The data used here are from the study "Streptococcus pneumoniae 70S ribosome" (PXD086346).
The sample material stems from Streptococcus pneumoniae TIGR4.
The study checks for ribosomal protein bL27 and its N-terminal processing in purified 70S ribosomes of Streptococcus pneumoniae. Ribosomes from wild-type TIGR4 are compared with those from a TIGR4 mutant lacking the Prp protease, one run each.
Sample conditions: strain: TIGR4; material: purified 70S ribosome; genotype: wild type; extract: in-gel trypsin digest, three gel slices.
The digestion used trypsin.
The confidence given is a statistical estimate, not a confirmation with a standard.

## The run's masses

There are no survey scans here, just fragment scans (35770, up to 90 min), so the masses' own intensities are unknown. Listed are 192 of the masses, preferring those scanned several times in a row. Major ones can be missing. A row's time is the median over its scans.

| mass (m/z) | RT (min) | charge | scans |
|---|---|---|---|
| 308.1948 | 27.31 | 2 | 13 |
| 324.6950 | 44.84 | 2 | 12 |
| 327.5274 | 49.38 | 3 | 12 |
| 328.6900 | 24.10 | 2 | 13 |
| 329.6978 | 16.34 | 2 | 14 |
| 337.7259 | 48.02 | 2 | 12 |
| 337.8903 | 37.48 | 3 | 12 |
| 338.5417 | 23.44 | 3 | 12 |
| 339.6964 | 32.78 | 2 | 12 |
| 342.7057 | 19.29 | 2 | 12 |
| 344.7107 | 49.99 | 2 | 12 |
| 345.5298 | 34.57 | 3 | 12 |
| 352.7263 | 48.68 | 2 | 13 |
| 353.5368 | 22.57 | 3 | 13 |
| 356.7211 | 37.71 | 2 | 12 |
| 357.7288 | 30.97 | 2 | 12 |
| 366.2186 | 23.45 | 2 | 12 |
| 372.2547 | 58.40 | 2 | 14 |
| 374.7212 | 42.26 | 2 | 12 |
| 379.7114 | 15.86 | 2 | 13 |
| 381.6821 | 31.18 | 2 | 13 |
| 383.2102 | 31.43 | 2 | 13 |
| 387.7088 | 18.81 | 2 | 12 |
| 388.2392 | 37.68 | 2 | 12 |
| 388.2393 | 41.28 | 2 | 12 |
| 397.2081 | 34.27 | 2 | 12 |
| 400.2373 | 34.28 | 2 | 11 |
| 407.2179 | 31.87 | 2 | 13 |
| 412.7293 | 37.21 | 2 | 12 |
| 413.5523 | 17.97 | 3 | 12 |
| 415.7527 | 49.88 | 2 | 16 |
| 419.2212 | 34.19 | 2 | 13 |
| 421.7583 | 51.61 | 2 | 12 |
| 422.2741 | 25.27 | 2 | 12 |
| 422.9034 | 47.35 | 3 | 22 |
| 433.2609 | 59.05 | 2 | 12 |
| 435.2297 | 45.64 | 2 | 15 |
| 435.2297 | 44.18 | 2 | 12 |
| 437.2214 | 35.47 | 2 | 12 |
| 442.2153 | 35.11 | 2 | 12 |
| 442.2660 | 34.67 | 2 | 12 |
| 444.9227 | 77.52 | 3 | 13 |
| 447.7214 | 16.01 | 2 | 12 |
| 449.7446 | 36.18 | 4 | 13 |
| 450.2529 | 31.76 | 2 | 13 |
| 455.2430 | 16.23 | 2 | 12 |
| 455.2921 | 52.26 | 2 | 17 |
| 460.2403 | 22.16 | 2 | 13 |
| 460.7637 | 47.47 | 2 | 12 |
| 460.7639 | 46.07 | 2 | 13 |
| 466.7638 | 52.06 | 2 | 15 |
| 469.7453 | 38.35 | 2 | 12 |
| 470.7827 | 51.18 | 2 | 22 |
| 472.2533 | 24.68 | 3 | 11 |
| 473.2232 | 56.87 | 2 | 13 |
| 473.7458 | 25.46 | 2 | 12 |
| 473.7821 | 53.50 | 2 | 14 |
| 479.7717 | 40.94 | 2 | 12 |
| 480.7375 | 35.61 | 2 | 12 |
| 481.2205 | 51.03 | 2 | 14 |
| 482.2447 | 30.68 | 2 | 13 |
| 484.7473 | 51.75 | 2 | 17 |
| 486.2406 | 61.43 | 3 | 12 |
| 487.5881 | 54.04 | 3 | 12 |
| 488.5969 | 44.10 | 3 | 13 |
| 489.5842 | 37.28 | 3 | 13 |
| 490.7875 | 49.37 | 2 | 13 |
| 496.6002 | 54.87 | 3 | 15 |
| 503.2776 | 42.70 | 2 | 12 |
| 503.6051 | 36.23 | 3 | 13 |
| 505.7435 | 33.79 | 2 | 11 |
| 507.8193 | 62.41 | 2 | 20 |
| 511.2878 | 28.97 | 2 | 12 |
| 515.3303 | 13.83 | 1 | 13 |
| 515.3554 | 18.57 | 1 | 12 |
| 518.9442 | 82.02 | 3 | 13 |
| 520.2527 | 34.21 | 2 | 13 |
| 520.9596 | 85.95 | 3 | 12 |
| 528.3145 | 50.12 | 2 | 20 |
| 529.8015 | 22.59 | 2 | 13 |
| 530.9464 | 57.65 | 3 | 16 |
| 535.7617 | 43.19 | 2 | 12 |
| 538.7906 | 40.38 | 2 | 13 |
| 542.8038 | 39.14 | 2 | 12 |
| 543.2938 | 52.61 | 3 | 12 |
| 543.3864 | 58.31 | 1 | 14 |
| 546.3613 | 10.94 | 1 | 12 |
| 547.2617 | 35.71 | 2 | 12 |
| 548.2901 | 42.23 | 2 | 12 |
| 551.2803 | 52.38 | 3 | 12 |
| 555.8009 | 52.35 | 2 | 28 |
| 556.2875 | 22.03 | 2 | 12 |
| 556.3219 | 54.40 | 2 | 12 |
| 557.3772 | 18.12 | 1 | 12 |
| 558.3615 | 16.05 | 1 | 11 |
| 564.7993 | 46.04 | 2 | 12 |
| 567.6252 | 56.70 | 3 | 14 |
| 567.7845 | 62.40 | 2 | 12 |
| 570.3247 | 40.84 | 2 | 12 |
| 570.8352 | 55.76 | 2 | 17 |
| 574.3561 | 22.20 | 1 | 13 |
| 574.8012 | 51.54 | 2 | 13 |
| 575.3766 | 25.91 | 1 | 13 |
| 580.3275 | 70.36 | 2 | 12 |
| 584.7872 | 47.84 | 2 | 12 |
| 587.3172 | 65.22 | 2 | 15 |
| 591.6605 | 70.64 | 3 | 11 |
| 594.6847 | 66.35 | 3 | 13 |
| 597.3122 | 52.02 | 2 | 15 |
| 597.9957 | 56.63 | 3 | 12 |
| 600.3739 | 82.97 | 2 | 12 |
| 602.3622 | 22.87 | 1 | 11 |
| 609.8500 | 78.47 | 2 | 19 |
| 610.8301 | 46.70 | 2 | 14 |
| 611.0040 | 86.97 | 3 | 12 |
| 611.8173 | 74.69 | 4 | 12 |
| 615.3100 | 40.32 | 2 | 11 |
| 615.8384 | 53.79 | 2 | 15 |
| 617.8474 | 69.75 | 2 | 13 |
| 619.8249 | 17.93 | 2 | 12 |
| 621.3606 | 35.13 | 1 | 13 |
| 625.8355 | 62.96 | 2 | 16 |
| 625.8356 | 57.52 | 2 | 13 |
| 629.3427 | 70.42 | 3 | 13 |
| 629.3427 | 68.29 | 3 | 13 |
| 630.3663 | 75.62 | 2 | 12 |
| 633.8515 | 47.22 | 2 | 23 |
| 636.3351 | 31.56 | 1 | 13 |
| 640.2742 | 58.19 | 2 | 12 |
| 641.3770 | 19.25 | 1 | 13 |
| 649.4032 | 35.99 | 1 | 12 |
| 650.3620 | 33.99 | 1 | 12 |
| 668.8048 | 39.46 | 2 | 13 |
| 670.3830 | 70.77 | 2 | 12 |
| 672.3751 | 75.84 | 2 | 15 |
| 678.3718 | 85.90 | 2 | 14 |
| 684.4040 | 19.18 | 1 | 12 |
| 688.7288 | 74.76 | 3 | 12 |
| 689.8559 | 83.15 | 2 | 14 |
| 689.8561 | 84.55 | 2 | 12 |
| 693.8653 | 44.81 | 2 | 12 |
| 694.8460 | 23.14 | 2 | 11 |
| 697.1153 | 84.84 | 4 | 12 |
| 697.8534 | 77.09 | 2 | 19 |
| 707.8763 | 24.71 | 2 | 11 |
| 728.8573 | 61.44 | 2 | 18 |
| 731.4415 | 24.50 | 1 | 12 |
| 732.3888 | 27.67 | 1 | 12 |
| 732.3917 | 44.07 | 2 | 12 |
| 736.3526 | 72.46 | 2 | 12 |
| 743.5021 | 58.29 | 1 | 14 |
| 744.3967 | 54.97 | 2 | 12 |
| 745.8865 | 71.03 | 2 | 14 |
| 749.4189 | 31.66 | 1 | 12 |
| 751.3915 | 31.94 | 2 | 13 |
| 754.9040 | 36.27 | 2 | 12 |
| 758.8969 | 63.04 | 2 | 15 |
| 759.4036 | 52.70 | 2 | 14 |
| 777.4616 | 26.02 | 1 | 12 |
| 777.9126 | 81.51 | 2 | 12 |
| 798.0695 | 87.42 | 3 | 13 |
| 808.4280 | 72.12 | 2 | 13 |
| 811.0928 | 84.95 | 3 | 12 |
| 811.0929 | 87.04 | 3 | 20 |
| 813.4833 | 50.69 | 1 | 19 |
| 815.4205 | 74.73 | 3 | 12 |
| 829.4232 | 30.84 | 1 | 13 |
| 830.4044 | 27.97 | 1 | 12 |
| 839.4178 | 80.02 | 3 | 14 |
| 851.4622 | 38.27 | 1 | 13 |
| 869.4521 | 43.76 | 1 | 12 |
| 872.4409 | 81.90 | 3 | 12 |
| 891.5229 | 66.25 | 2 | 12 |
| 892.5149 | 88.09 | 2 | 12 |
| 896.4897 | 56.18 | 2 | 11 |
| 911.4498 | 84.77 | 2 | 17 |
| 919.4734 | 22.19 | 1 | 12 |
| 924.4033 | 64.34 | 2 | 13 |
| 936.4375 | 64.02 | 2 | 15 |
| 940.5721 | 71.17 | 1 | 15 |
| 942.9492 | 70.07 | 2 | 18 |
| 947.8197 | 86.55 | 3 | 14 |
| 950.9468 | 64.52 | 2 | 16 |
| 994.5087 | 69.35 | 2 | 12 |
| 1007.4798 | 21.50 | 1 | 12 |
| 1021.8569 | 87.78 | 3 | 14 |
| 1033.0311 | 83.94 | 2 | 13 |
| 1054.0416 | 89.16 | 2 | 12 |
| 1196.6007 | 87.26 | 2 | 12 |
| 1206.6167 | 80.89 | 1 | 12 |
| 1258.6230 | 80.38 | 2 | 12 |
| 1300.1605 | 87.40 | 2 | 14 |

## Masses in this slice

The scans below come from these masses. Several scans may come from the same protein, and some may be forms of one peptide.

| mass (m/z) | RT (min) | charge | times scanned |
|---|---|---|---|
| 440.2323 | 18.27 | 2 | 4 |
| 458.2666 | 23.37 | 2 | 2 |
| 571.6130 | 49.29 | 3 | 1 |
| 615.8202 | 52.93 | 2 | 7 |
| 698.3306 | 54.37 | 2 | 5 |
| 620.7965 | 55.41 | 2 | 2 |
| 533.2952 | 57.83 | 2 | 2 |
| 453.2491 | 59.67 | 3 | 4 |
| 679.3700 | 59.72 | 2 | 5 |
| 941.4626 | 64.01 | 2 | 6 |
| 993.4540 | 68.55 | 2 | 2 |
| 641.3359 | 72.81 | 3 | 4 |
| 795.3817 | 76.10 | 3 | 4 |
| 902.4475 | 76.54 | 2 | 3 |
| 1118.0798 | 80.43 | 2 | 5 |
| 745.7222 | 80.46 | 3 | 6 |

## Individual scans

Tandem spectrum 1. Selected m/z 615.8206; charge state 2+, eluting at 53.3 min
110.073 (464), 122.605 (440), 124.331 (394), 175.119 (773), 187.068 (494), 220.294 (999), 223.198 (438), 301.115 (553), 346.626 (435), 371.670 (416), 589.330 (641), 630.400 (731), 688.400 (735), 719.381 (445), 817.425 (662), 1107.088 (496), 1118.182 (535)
What each peak is: {"175.119": "y1", "589.330": "y5", "688.400": "y6", "187.068": "b2", "301.115": "b3"}
Leading candidate: GENLEVTEAIR 0.99
Source protein: Ribosome hibernation promoting factor (yfiA, A0A0H2US65)

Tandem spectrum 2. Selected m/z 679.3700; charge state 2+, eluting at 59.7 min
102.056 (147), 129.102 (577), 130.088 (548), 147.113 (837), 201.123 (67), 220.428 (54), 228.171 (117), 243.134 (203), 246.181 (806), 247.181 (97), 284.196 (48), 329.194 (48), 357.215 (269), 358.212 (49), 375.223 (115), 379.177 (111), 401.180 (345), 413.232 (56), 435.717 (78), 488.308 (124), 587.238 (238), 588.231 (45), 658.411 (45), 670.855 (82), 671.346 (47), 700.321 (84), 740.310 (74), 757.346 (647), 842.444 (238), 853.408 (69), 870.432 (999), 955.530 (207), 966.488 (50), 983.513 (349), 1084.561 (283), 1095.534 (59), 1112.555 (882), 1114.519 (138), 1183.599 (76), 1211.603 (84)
What each peak is: {"147.113": "y1", "246.181": "y2", "375.223": "y3", "488.308": "y4", "658.411": "y6", "401.180": "b3", "587.238": "b5", "700.321": "b6", "757.346": "b7", "379.177": "b7++", "870.432": "b8", "435.717": "b8++", "983.513": "b9", "1112.555": "b10", "129.102": "y1-H2O", "130.088": "y1-NH3", "228.171": "y2-H2O", "357.215": "y3-H2O", "740.310": "b7-NH3", "853.408": "b8-NH3", "966.488": "b9-NH3", "1095.534": "b10-NH3", "1084.561": "a10", "670.855": "prec-NH3++", "243.134": "internal-EI", "284.196": "internal-IGL", "102.056": "Imm-E"}
Leading candidate: REDGEIGLLEVK 0.99
Source protein: Ribosome hibernation promoting factor (yfiA, A0A0H2US65)

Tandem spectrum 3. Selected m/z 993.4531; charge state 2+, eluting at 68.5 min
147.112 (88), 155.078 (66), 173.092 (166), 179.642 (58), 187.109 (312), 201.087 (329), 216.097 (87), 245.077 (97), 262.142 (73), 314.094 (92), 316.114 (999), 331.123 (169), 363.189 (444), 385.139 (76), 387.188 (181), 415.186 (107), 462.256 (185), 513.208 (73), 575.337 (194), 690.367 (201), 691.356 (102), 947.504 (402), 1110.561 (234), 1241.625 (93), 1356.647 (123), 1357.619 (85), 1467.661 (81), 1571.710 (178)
What each peak is: {"147.112": "y1", "262.142": "y2", "363.189": "y3", "462.256": "y4", "575.337": "y5", "690.367": "y6", "947.504": "y9", "1110.561": "y10", "1241.625": "y11", "1356.647": "y12", "1571.710": "y14", "201.087": "b2", "316.114": "b3", "415.186": "b4", "1467.661": "y13-NH3", "173.092": "a2", "387.188": "a4", "187.109": "internal-VS", "216.097": "internal-SQ", "245.077": "internal-ED", "331.123": "internal-SQD"}
Leading candidate: AEDVSQDMYGSIDLVTDK 0.99
Source protein: Ribosome hibernation promoting factor (yfiA, A0A0H2US65)

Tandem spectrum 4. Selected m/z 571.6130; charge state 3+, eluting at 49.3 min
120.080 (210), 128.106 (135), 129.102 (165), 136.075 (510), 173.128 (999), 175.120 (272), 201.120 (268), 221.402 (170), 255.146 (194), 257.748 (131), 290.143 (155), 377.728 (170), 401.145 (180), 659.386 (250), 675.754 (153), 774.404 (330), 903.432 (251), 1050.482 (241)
What each peak is: {"175.120": "y1", "290.143": "y2", "659.386": "y6", "774.404": "y7", "903.432": "y8", "201.120": "b2", "173.128": "a2", "120.080": "Imm-F", "136.075": "Imm-Y"}
Leading candidate: TVQNGYFEDAAVKDR 0.90
Source protein: Zinc-binding lipoprotein AdcA (adcA, O05703)

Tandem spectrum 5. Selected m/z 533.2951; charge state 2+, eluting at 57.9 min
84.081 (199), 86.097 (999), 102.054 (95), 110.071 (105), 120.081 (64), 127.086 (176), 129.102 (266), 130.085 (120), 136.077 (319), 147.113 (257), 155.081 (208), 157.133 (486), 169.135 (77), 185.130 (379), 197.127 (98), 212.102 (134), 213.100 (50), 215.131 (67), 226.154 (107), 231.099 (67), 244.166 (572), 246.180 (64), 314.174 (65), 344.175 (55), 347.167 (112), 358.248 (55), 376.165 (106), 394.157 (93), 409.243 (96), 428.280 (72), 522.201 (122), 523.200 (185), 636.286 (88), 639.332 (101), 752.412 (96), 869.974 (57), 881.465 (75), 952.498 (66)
What each peak is: {"147.113": "y1", "246.180": "y2", "409.243": "y3", "639.332": "y5", "752.412": "y6", "881.465": "y7", "952.498": "y8", "185.130": "b2", "314.174": "b3", "129.102": "y1-H2O", "130.085": "y1-NH3", "157.133": "a2", "231.099": "internal-TE", "84.081": "Imm-K-NH3", "86.097": "Imm-L/I", "102.054": "Imm-E", "136.077": "Imm-Y"}
Leading candidate: LAELTEYVK 0.99
Source protein: Zinc-binding lipoprotein AdcA (adcA, O05703)

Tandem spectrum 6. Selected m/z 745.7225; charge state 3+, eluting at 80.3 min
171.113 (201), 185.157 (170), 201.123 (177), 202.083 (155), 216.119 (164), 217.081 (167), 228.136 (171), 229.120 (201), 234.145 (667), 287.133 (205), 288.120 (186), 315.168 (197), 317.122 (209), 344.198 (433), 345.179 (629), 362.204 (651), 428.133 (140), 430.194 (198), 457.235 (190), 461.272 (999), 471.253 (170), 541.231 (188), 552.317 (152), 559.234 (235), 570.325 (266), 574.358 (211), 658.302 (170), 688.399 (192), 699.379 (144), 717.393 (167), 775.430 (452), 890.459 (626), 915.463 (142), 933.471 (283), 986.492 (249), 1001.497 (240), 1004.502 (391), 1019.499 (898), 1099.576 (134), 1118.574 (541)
What each peak is: {"234.145": "y2", "362.204": "y3", "461.272": "y4", "574.358": "y5", "688.399": "y6", "775.430": "y7", "890.459": "y8", "1019.499": "y9", "1118.574": "y10", "171.113": "b2", "570.325": "b6", "717.393": "b7", "933.471": "b9", "1004.502": "b10", "345.179": "y3-NH3", "1001.497": "y9-H2O", "552.317": "b6-H2O", "699.379": "b7-H2O", "915.463": "b9-H2O", "986.492": "b10-H2O", "1099.576": "b11-H2O", "201.123": "internal-VE-CO", "202.083": "internal-SN", "217.081": "internal-TD", "228.136": "internal-NI", "229.120": "internal-VE", "287.133": "internal-TGQ", "288.120": "internal-TDA", "315.168": "internal-SNI", "430.194": "internal-DSNI"}
Leading candidate: VATGQLFTDALVEDSNIVQSK 0.99
Source protein: Ribosome hibernation promoting factor (yfiA, A0A0H2US65)

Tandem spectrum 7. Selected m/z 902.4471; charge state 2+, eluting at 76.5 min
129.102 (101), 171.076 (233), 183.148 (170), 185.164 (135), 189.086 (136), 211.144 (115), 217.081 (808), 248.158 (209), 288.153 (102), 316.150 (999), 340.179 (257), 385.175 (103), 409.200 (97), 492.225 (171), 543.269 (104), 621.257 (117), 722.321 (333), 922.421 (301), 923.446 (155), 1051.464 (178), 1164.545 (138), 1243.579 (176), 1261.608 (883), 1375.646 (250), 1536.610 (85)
What each peak is: {"248.158": "y2", "492.225": "y4", "621.257": "y5", "722.321": "y6", "922.421": "y8", "1051.464": "y9", "1164.545": "y10", "1261.608": "y11", "1375.646": "y12", "217.081": "b2", "316.150": "b3", "543.269": "b5", "129.102": "y1-H2O", "1243.579": "y11-H2O", "189.086": "a2", "288.153": "a3", "183.148": "internal-PL-CO", "211.144": "internal-PL"}
Leading candidate: TDVLNPLESLTEEDTK 0.99
Source protein: Zinc-binding lipoprotein AdcA (adcA, O05703)

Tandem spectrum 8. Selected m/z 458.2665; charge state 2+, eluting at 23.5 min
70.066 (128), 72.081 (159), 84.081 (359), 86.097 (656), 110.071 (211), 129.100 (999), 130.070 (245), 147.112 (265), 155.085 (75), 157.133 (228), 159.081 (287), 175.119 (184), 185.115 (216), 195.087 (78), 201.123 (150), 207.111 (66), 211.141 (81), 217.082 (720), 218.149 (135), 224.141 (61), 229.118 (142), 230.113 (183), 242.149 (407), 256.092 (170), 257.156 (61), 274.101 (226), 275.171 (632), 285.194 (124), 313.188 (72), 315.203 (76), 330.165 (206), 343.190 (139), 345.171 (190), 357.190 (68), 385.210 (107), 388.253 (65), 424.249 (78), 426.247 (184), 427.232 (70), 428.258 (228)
What each peak is: nothing assigned
Leading candidate: unknown

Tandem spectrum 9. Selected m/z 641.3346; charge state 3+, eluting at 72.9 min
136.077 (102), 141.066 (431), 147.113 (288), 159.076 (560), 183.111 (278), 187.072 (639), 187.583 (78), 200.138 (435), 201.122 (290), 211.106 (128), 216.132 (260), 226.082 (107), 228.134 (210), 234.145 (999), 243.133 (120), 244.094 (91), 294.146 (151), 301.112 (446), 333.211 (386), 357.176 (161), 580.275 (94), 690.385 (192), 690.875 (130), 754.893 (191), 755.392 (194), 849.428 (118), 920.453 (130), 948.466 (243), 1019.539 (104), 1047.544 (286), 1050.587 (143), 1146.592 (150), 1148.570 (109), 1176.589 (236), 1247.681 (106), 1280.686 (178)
Against scan 1, the neutral mass is about 691.36 Da heavier. Shared peaks include that scan's b2 and b3. Moved by the same mass: that scan's y5 to 1280.686 (y11 here).
What each peak is: {"147.113": "y1", "234.145": "y2", "333.211": "y3", "1050.587": "y9", "1280.686": "y11", "690.385": "y12++", "754.893": "y13++", "187.072": "b2", "301.112": "b3", "216.132": "y2-H2O", "159.076": "a2", "183.111": "internal-VT-H2O", "200.138": "internal-NL-CO", "201.122": "internal-VT", "226.082": "internal-EN-H2O", "228.134": "internal-NL", "243.133": "internal-LE", "244.094": "internal-EN", "357.176": "internal-ENL", "136.077": "Imm-Y", "755.392": "y13++ 13C"}
Leading candidate: GENLEVTEAIRDYVVSK 0.99
Source protein: Ribosome hibernation promoting factor (yfiA, A0A0H2US65)

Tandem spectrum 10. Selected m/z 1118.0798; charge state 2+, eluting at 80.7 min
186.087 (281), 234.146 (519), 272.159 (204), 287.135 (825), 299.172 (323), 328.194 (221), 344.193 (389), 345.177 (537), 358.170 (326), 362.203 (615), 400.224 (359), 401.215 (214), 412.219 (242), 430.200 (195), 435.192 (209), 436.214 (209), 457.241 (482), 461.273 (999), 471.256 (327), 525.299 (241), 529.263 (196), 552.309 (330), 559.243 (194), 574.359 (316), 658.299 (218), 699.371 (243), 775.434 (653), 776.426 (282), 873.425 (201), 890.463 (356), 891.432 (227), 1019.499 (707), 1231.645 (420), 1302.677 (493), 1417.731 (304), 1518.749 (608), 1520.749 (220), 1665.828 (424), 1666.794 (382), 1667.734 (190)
Same neutral mass as scan 6, at another charge and at about the same time. Shared peaks include scan 6's y2, y3, y4, y5, y7, y8 and y9.
What each peak is: {"234.146": "y2", "362.203": "y3", "461.273": "y4", "574.359": "y5", "775.434": "y7", "890.463": "y8", "1019.499": "y9", "1231.645": "y11", "1302.677": "y12", "1417.731": "y13", "1518.749": "y14", "1665.828": "y15", "272.159": "b3", "457.241": "b5", "344.193": "y3-H2O", "345.177": "y3-NH3", "873.425": "y8-NH3", "552.309": "b6-H2O", "699.371": "b7-H2O", "186.087": "internal-GQ", "287.135": "internal-TGQ", "299.172": "internal-GQL", "358.170": "internal-ATGQ"}
Leading candidate: VATGQLFTDALVEDSNIVQSK 0.99
Source protein: Ribosome hibernation promoting factor (yfiA, A0A0H2US65)

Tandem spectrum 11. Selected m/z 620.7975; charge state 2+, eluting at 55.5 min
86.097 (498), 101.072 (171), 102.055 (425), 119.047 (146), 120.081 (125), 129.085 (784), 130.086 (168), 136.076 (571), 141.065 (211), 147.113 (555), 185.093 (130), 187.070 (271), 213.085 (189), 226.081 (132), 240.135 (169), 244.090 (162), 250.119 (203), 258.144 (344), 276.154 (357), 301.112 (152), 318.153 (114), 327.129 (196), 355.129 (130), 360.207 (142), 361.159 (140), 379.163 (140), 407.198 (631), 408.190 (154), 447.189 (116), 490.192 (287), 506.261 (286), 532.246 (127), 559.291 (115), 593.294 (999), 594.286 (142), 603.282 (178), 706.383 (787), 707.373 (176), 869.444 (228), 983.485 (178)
What each peak is: {"147.113": "y1", "276.154": "y2", "407.198": "y3", "506.261": "y4", "593.294": "y5", "706.383": "y6", "869.444": "y7", "983.485": "y8", "130.086": "y1-NH3", "258.144": "y2-H2O", "355.129": "b4-NH3", "101.072": "a2", "187.070": "internal-GE", "226.081": "internal-EN-H2O", "244.090": "internal-EN", "301.112": "internal-GEN", "447.189": "internal-SVME", "86.097": "Imm-L/I", "102.055": "Imm-E", "136.076": "Imm-Y"}
Leading candidate: AGENYISVMEK 0.99
Source protein: Zinc-binding lipoprotein AdcA (adcA, O05703)

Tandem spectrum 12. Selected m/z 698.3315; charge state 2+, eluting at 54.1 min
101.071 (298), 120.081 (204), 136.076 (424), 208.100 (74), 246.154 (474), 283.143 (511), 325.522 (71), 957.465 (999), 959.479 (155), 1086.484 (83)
What each peak is: {"246.154": "y2", "957.465": "y8", "283.143": "a2", "101.071": "Imm-Q", "120.081": "Imm-F", "136.076": "Imm-Y"}
Leading candidate: YFQPEQELDAR 0.60; or none of these 0.40
Source protein: Ribosome hibernation promoting factor (yfiA, A0A0H2US65), if the peptide is right

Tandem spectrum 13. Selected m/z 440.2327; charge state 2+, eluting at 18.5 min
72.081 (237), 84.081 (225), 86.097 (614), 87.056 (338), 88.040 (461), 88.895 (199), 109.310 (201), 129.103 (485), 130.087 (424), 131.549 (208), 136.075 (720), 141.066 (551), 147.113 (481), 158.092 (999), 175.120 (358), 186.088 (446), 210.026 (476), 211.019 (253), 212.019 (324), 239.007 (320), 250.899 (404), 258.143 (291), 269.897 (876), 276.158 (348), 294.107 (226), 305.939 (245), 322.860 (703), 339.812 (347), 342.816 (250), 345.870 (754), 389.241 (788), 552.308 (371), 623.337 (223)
What each peak is: {"147.113": "y1", "276.158": "y2", "389.241": "y3", "552.308": "y4", "623.337": "y5", "186.088": "b2", "129.103": "y1-H2O", "130.087": "y1-NH3", "258.143": "y2-H2O", "87.056": "a1", "158.092": "a2", "84.081": "Imm-K-NH3", "86.097": "Imm-L/I", "136.075": "Imm-Y"}
Leading candidate: NAAAYIEK 0.99
Source protein: Zinc-binding lipoprotein AdcA (adcA, O05703)

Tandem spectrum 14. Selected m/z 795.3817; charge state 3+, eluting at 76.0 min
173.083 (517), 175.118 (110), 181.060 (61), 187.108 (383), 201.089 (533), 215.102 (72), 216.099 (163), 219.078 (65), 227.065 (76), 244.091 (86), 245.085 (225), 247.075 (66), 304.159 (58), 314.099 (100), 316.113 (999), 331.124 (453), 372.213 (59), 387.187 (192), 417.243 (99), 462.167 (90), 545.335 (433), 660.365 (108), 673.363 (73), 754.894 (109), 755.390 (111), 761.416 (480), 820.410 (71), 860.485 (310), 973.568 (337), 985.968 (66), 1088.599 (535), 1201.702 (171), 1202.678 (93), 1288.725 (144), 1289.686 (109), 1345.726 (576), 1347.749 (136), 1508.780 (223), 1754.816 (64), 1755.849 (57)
Compared with scan 3, the neutral mass is about 398.23 Da heavier. The peaks in common include that scan's b2 and b3. Shifted by that mass: that scan's y1 to 545.335 (y4 here), y2 to 660.365 (y5 here), y3 to 761.416 (y6 here), y4 to 860.485 (y7 here), y5 to 973.568 (y8 here).
What each peak is: {"175.118": "y1", "304.159": "y2", "417.243": "y3", "545.335": "y4", "660.365": "y5", "761.416": "y6", "860.485": "y7", "973.568": "y8", "1088.599": "y9", "1201.702": "y10", "1288.725": "y11", "1345.726": "y12", "673.363": "y12++", "1508.780": "y13", "754.894": "y13++", "820.410": "y14++", "201.089": "b2", "316.113": "b3", "372.213": "y6-H2O++", "187.108": "internal-VS", "215.102": "internal-DV", "216.099": "internal-SQ", "219.078": "internal-DM-CO", "244.091": "internal-QD", "247.075": "internal-DM", "331.124": "internal-SQD", "462.167": "internal-SQDM", "755.390": "y13++ 13C"}
Leading candidate: AEDVSQDMYGSIDLVTDKIER 0.99
Source protein: Ribosome hibernation promoting factor (yfiA, A0A0H2US65)

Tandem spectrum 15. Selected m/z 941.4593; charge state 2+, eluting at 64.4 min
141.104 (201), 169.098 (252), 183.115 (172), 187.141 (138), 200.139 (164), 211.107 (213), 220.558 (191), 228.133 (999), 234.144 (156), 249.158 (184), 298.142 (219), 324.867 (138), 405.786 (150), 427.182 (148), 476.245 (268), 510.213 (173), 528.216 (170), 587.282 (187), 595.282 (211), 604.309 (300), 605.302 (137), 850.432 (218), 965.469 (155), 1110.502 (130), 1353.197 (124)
What each peak is: {"234.144": "y2", "476.245": "y5", "604.309": "y6", "850.432": "y8", "228.133": "b2", "587.282": "y6-NH3", "211.107": "b2-NH3", "200.139": "a2"}
Leading candidate: INITDNTMEFVQGGQSK 0.90
Source protein: Zinc-binding lipoprotein AdcA (adcA, O05703)

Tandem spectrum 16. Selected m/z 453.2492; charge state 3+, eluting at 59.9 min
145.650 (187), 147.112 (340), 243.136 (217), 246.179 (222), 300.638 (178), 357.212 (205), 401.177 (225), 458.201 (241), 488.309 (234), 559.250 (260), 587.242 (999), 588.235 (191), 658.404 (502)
The same neutral mass as scan 2, at another charge and at about the same time. The peaks in common include scan 2's b3, b5, y1, y2, y4 and y6.
What each peak is: {"147.112": "y1", "246.179": "y2", "488.309": "y4", "658.404": "y6", "401.177": "b3", "458.201": "b4", "587.242": "b5", "357.212": "y3-H2O", "559.250": "a5", "243.136": "internal-EI"}
Leading candidate: REDGEIGLLEVK 0.99
Source protein: Ribosome hibernation promoting factor (yfiA, A0A0H2US65)

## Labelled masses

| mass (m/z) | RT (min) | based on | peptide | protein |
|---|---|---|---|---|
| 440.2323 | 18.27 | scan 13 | NAAAYIEK | adcA |
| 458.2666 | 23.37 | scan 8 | unassigned | - |
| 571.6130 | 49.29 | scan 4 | TVQNGYFEDAAVKDR | adcA |
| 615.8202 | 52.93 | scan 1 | GENLEVTEAIR | yfiA |
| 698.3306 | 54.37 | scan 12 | YFQPEQELDAR (uncertain) | yfiA, if the peptide is right |
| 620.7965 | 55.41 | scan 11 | AGENYISVMEK | adcA |
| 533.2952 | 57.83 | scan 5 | LAELTEYVK | adcA |
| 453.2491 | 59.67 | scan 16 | REDGEIGLLEVK | yfiA |
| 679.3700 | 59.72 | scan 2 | REDGEIGLLEVK | yfiA |
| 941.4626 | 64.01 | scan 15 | INITDNTMEFVQGGQSK | adcA |
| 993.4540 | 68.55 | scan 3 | AEDVSQDMYGSIDLVTDK | yfiA |
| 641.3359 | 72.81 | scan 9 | GENLEVTEAIRDYVVSK | yfiA |
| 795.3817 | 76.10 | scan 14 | AEDVSQDMYGSIDLVTDKIER | yfiA |
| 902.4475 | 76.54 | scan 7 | TDVLNPLESLTEEDTK | adcA |
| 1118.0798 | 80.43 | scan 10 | VATGQLFTDALVEDSNIVQSK | yfiA |
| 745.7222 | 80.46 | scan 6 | VATGQLFTDALVEDSNIVQSK | yfiA |

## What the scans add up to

- Scans 1, 2, 3, 6, 9, 10, 14 and 16: 6 peptides of Ribosome hibernation promoting factor (yfiA, A0A0H2US65). These scans cover residues 8-24, 67-87, 104-124 and 169-180 of its 182 residues. Scan 12 may belong here too.
- Scans 4, 5, 7, 11, 13 and 15: 6 peptides of Zinc-binding lipoprotein AdcA (adcA, O05703). These scans cover residues 173-180, 235-243, 272-298, 324-338 and 393-409 of its 501 residues.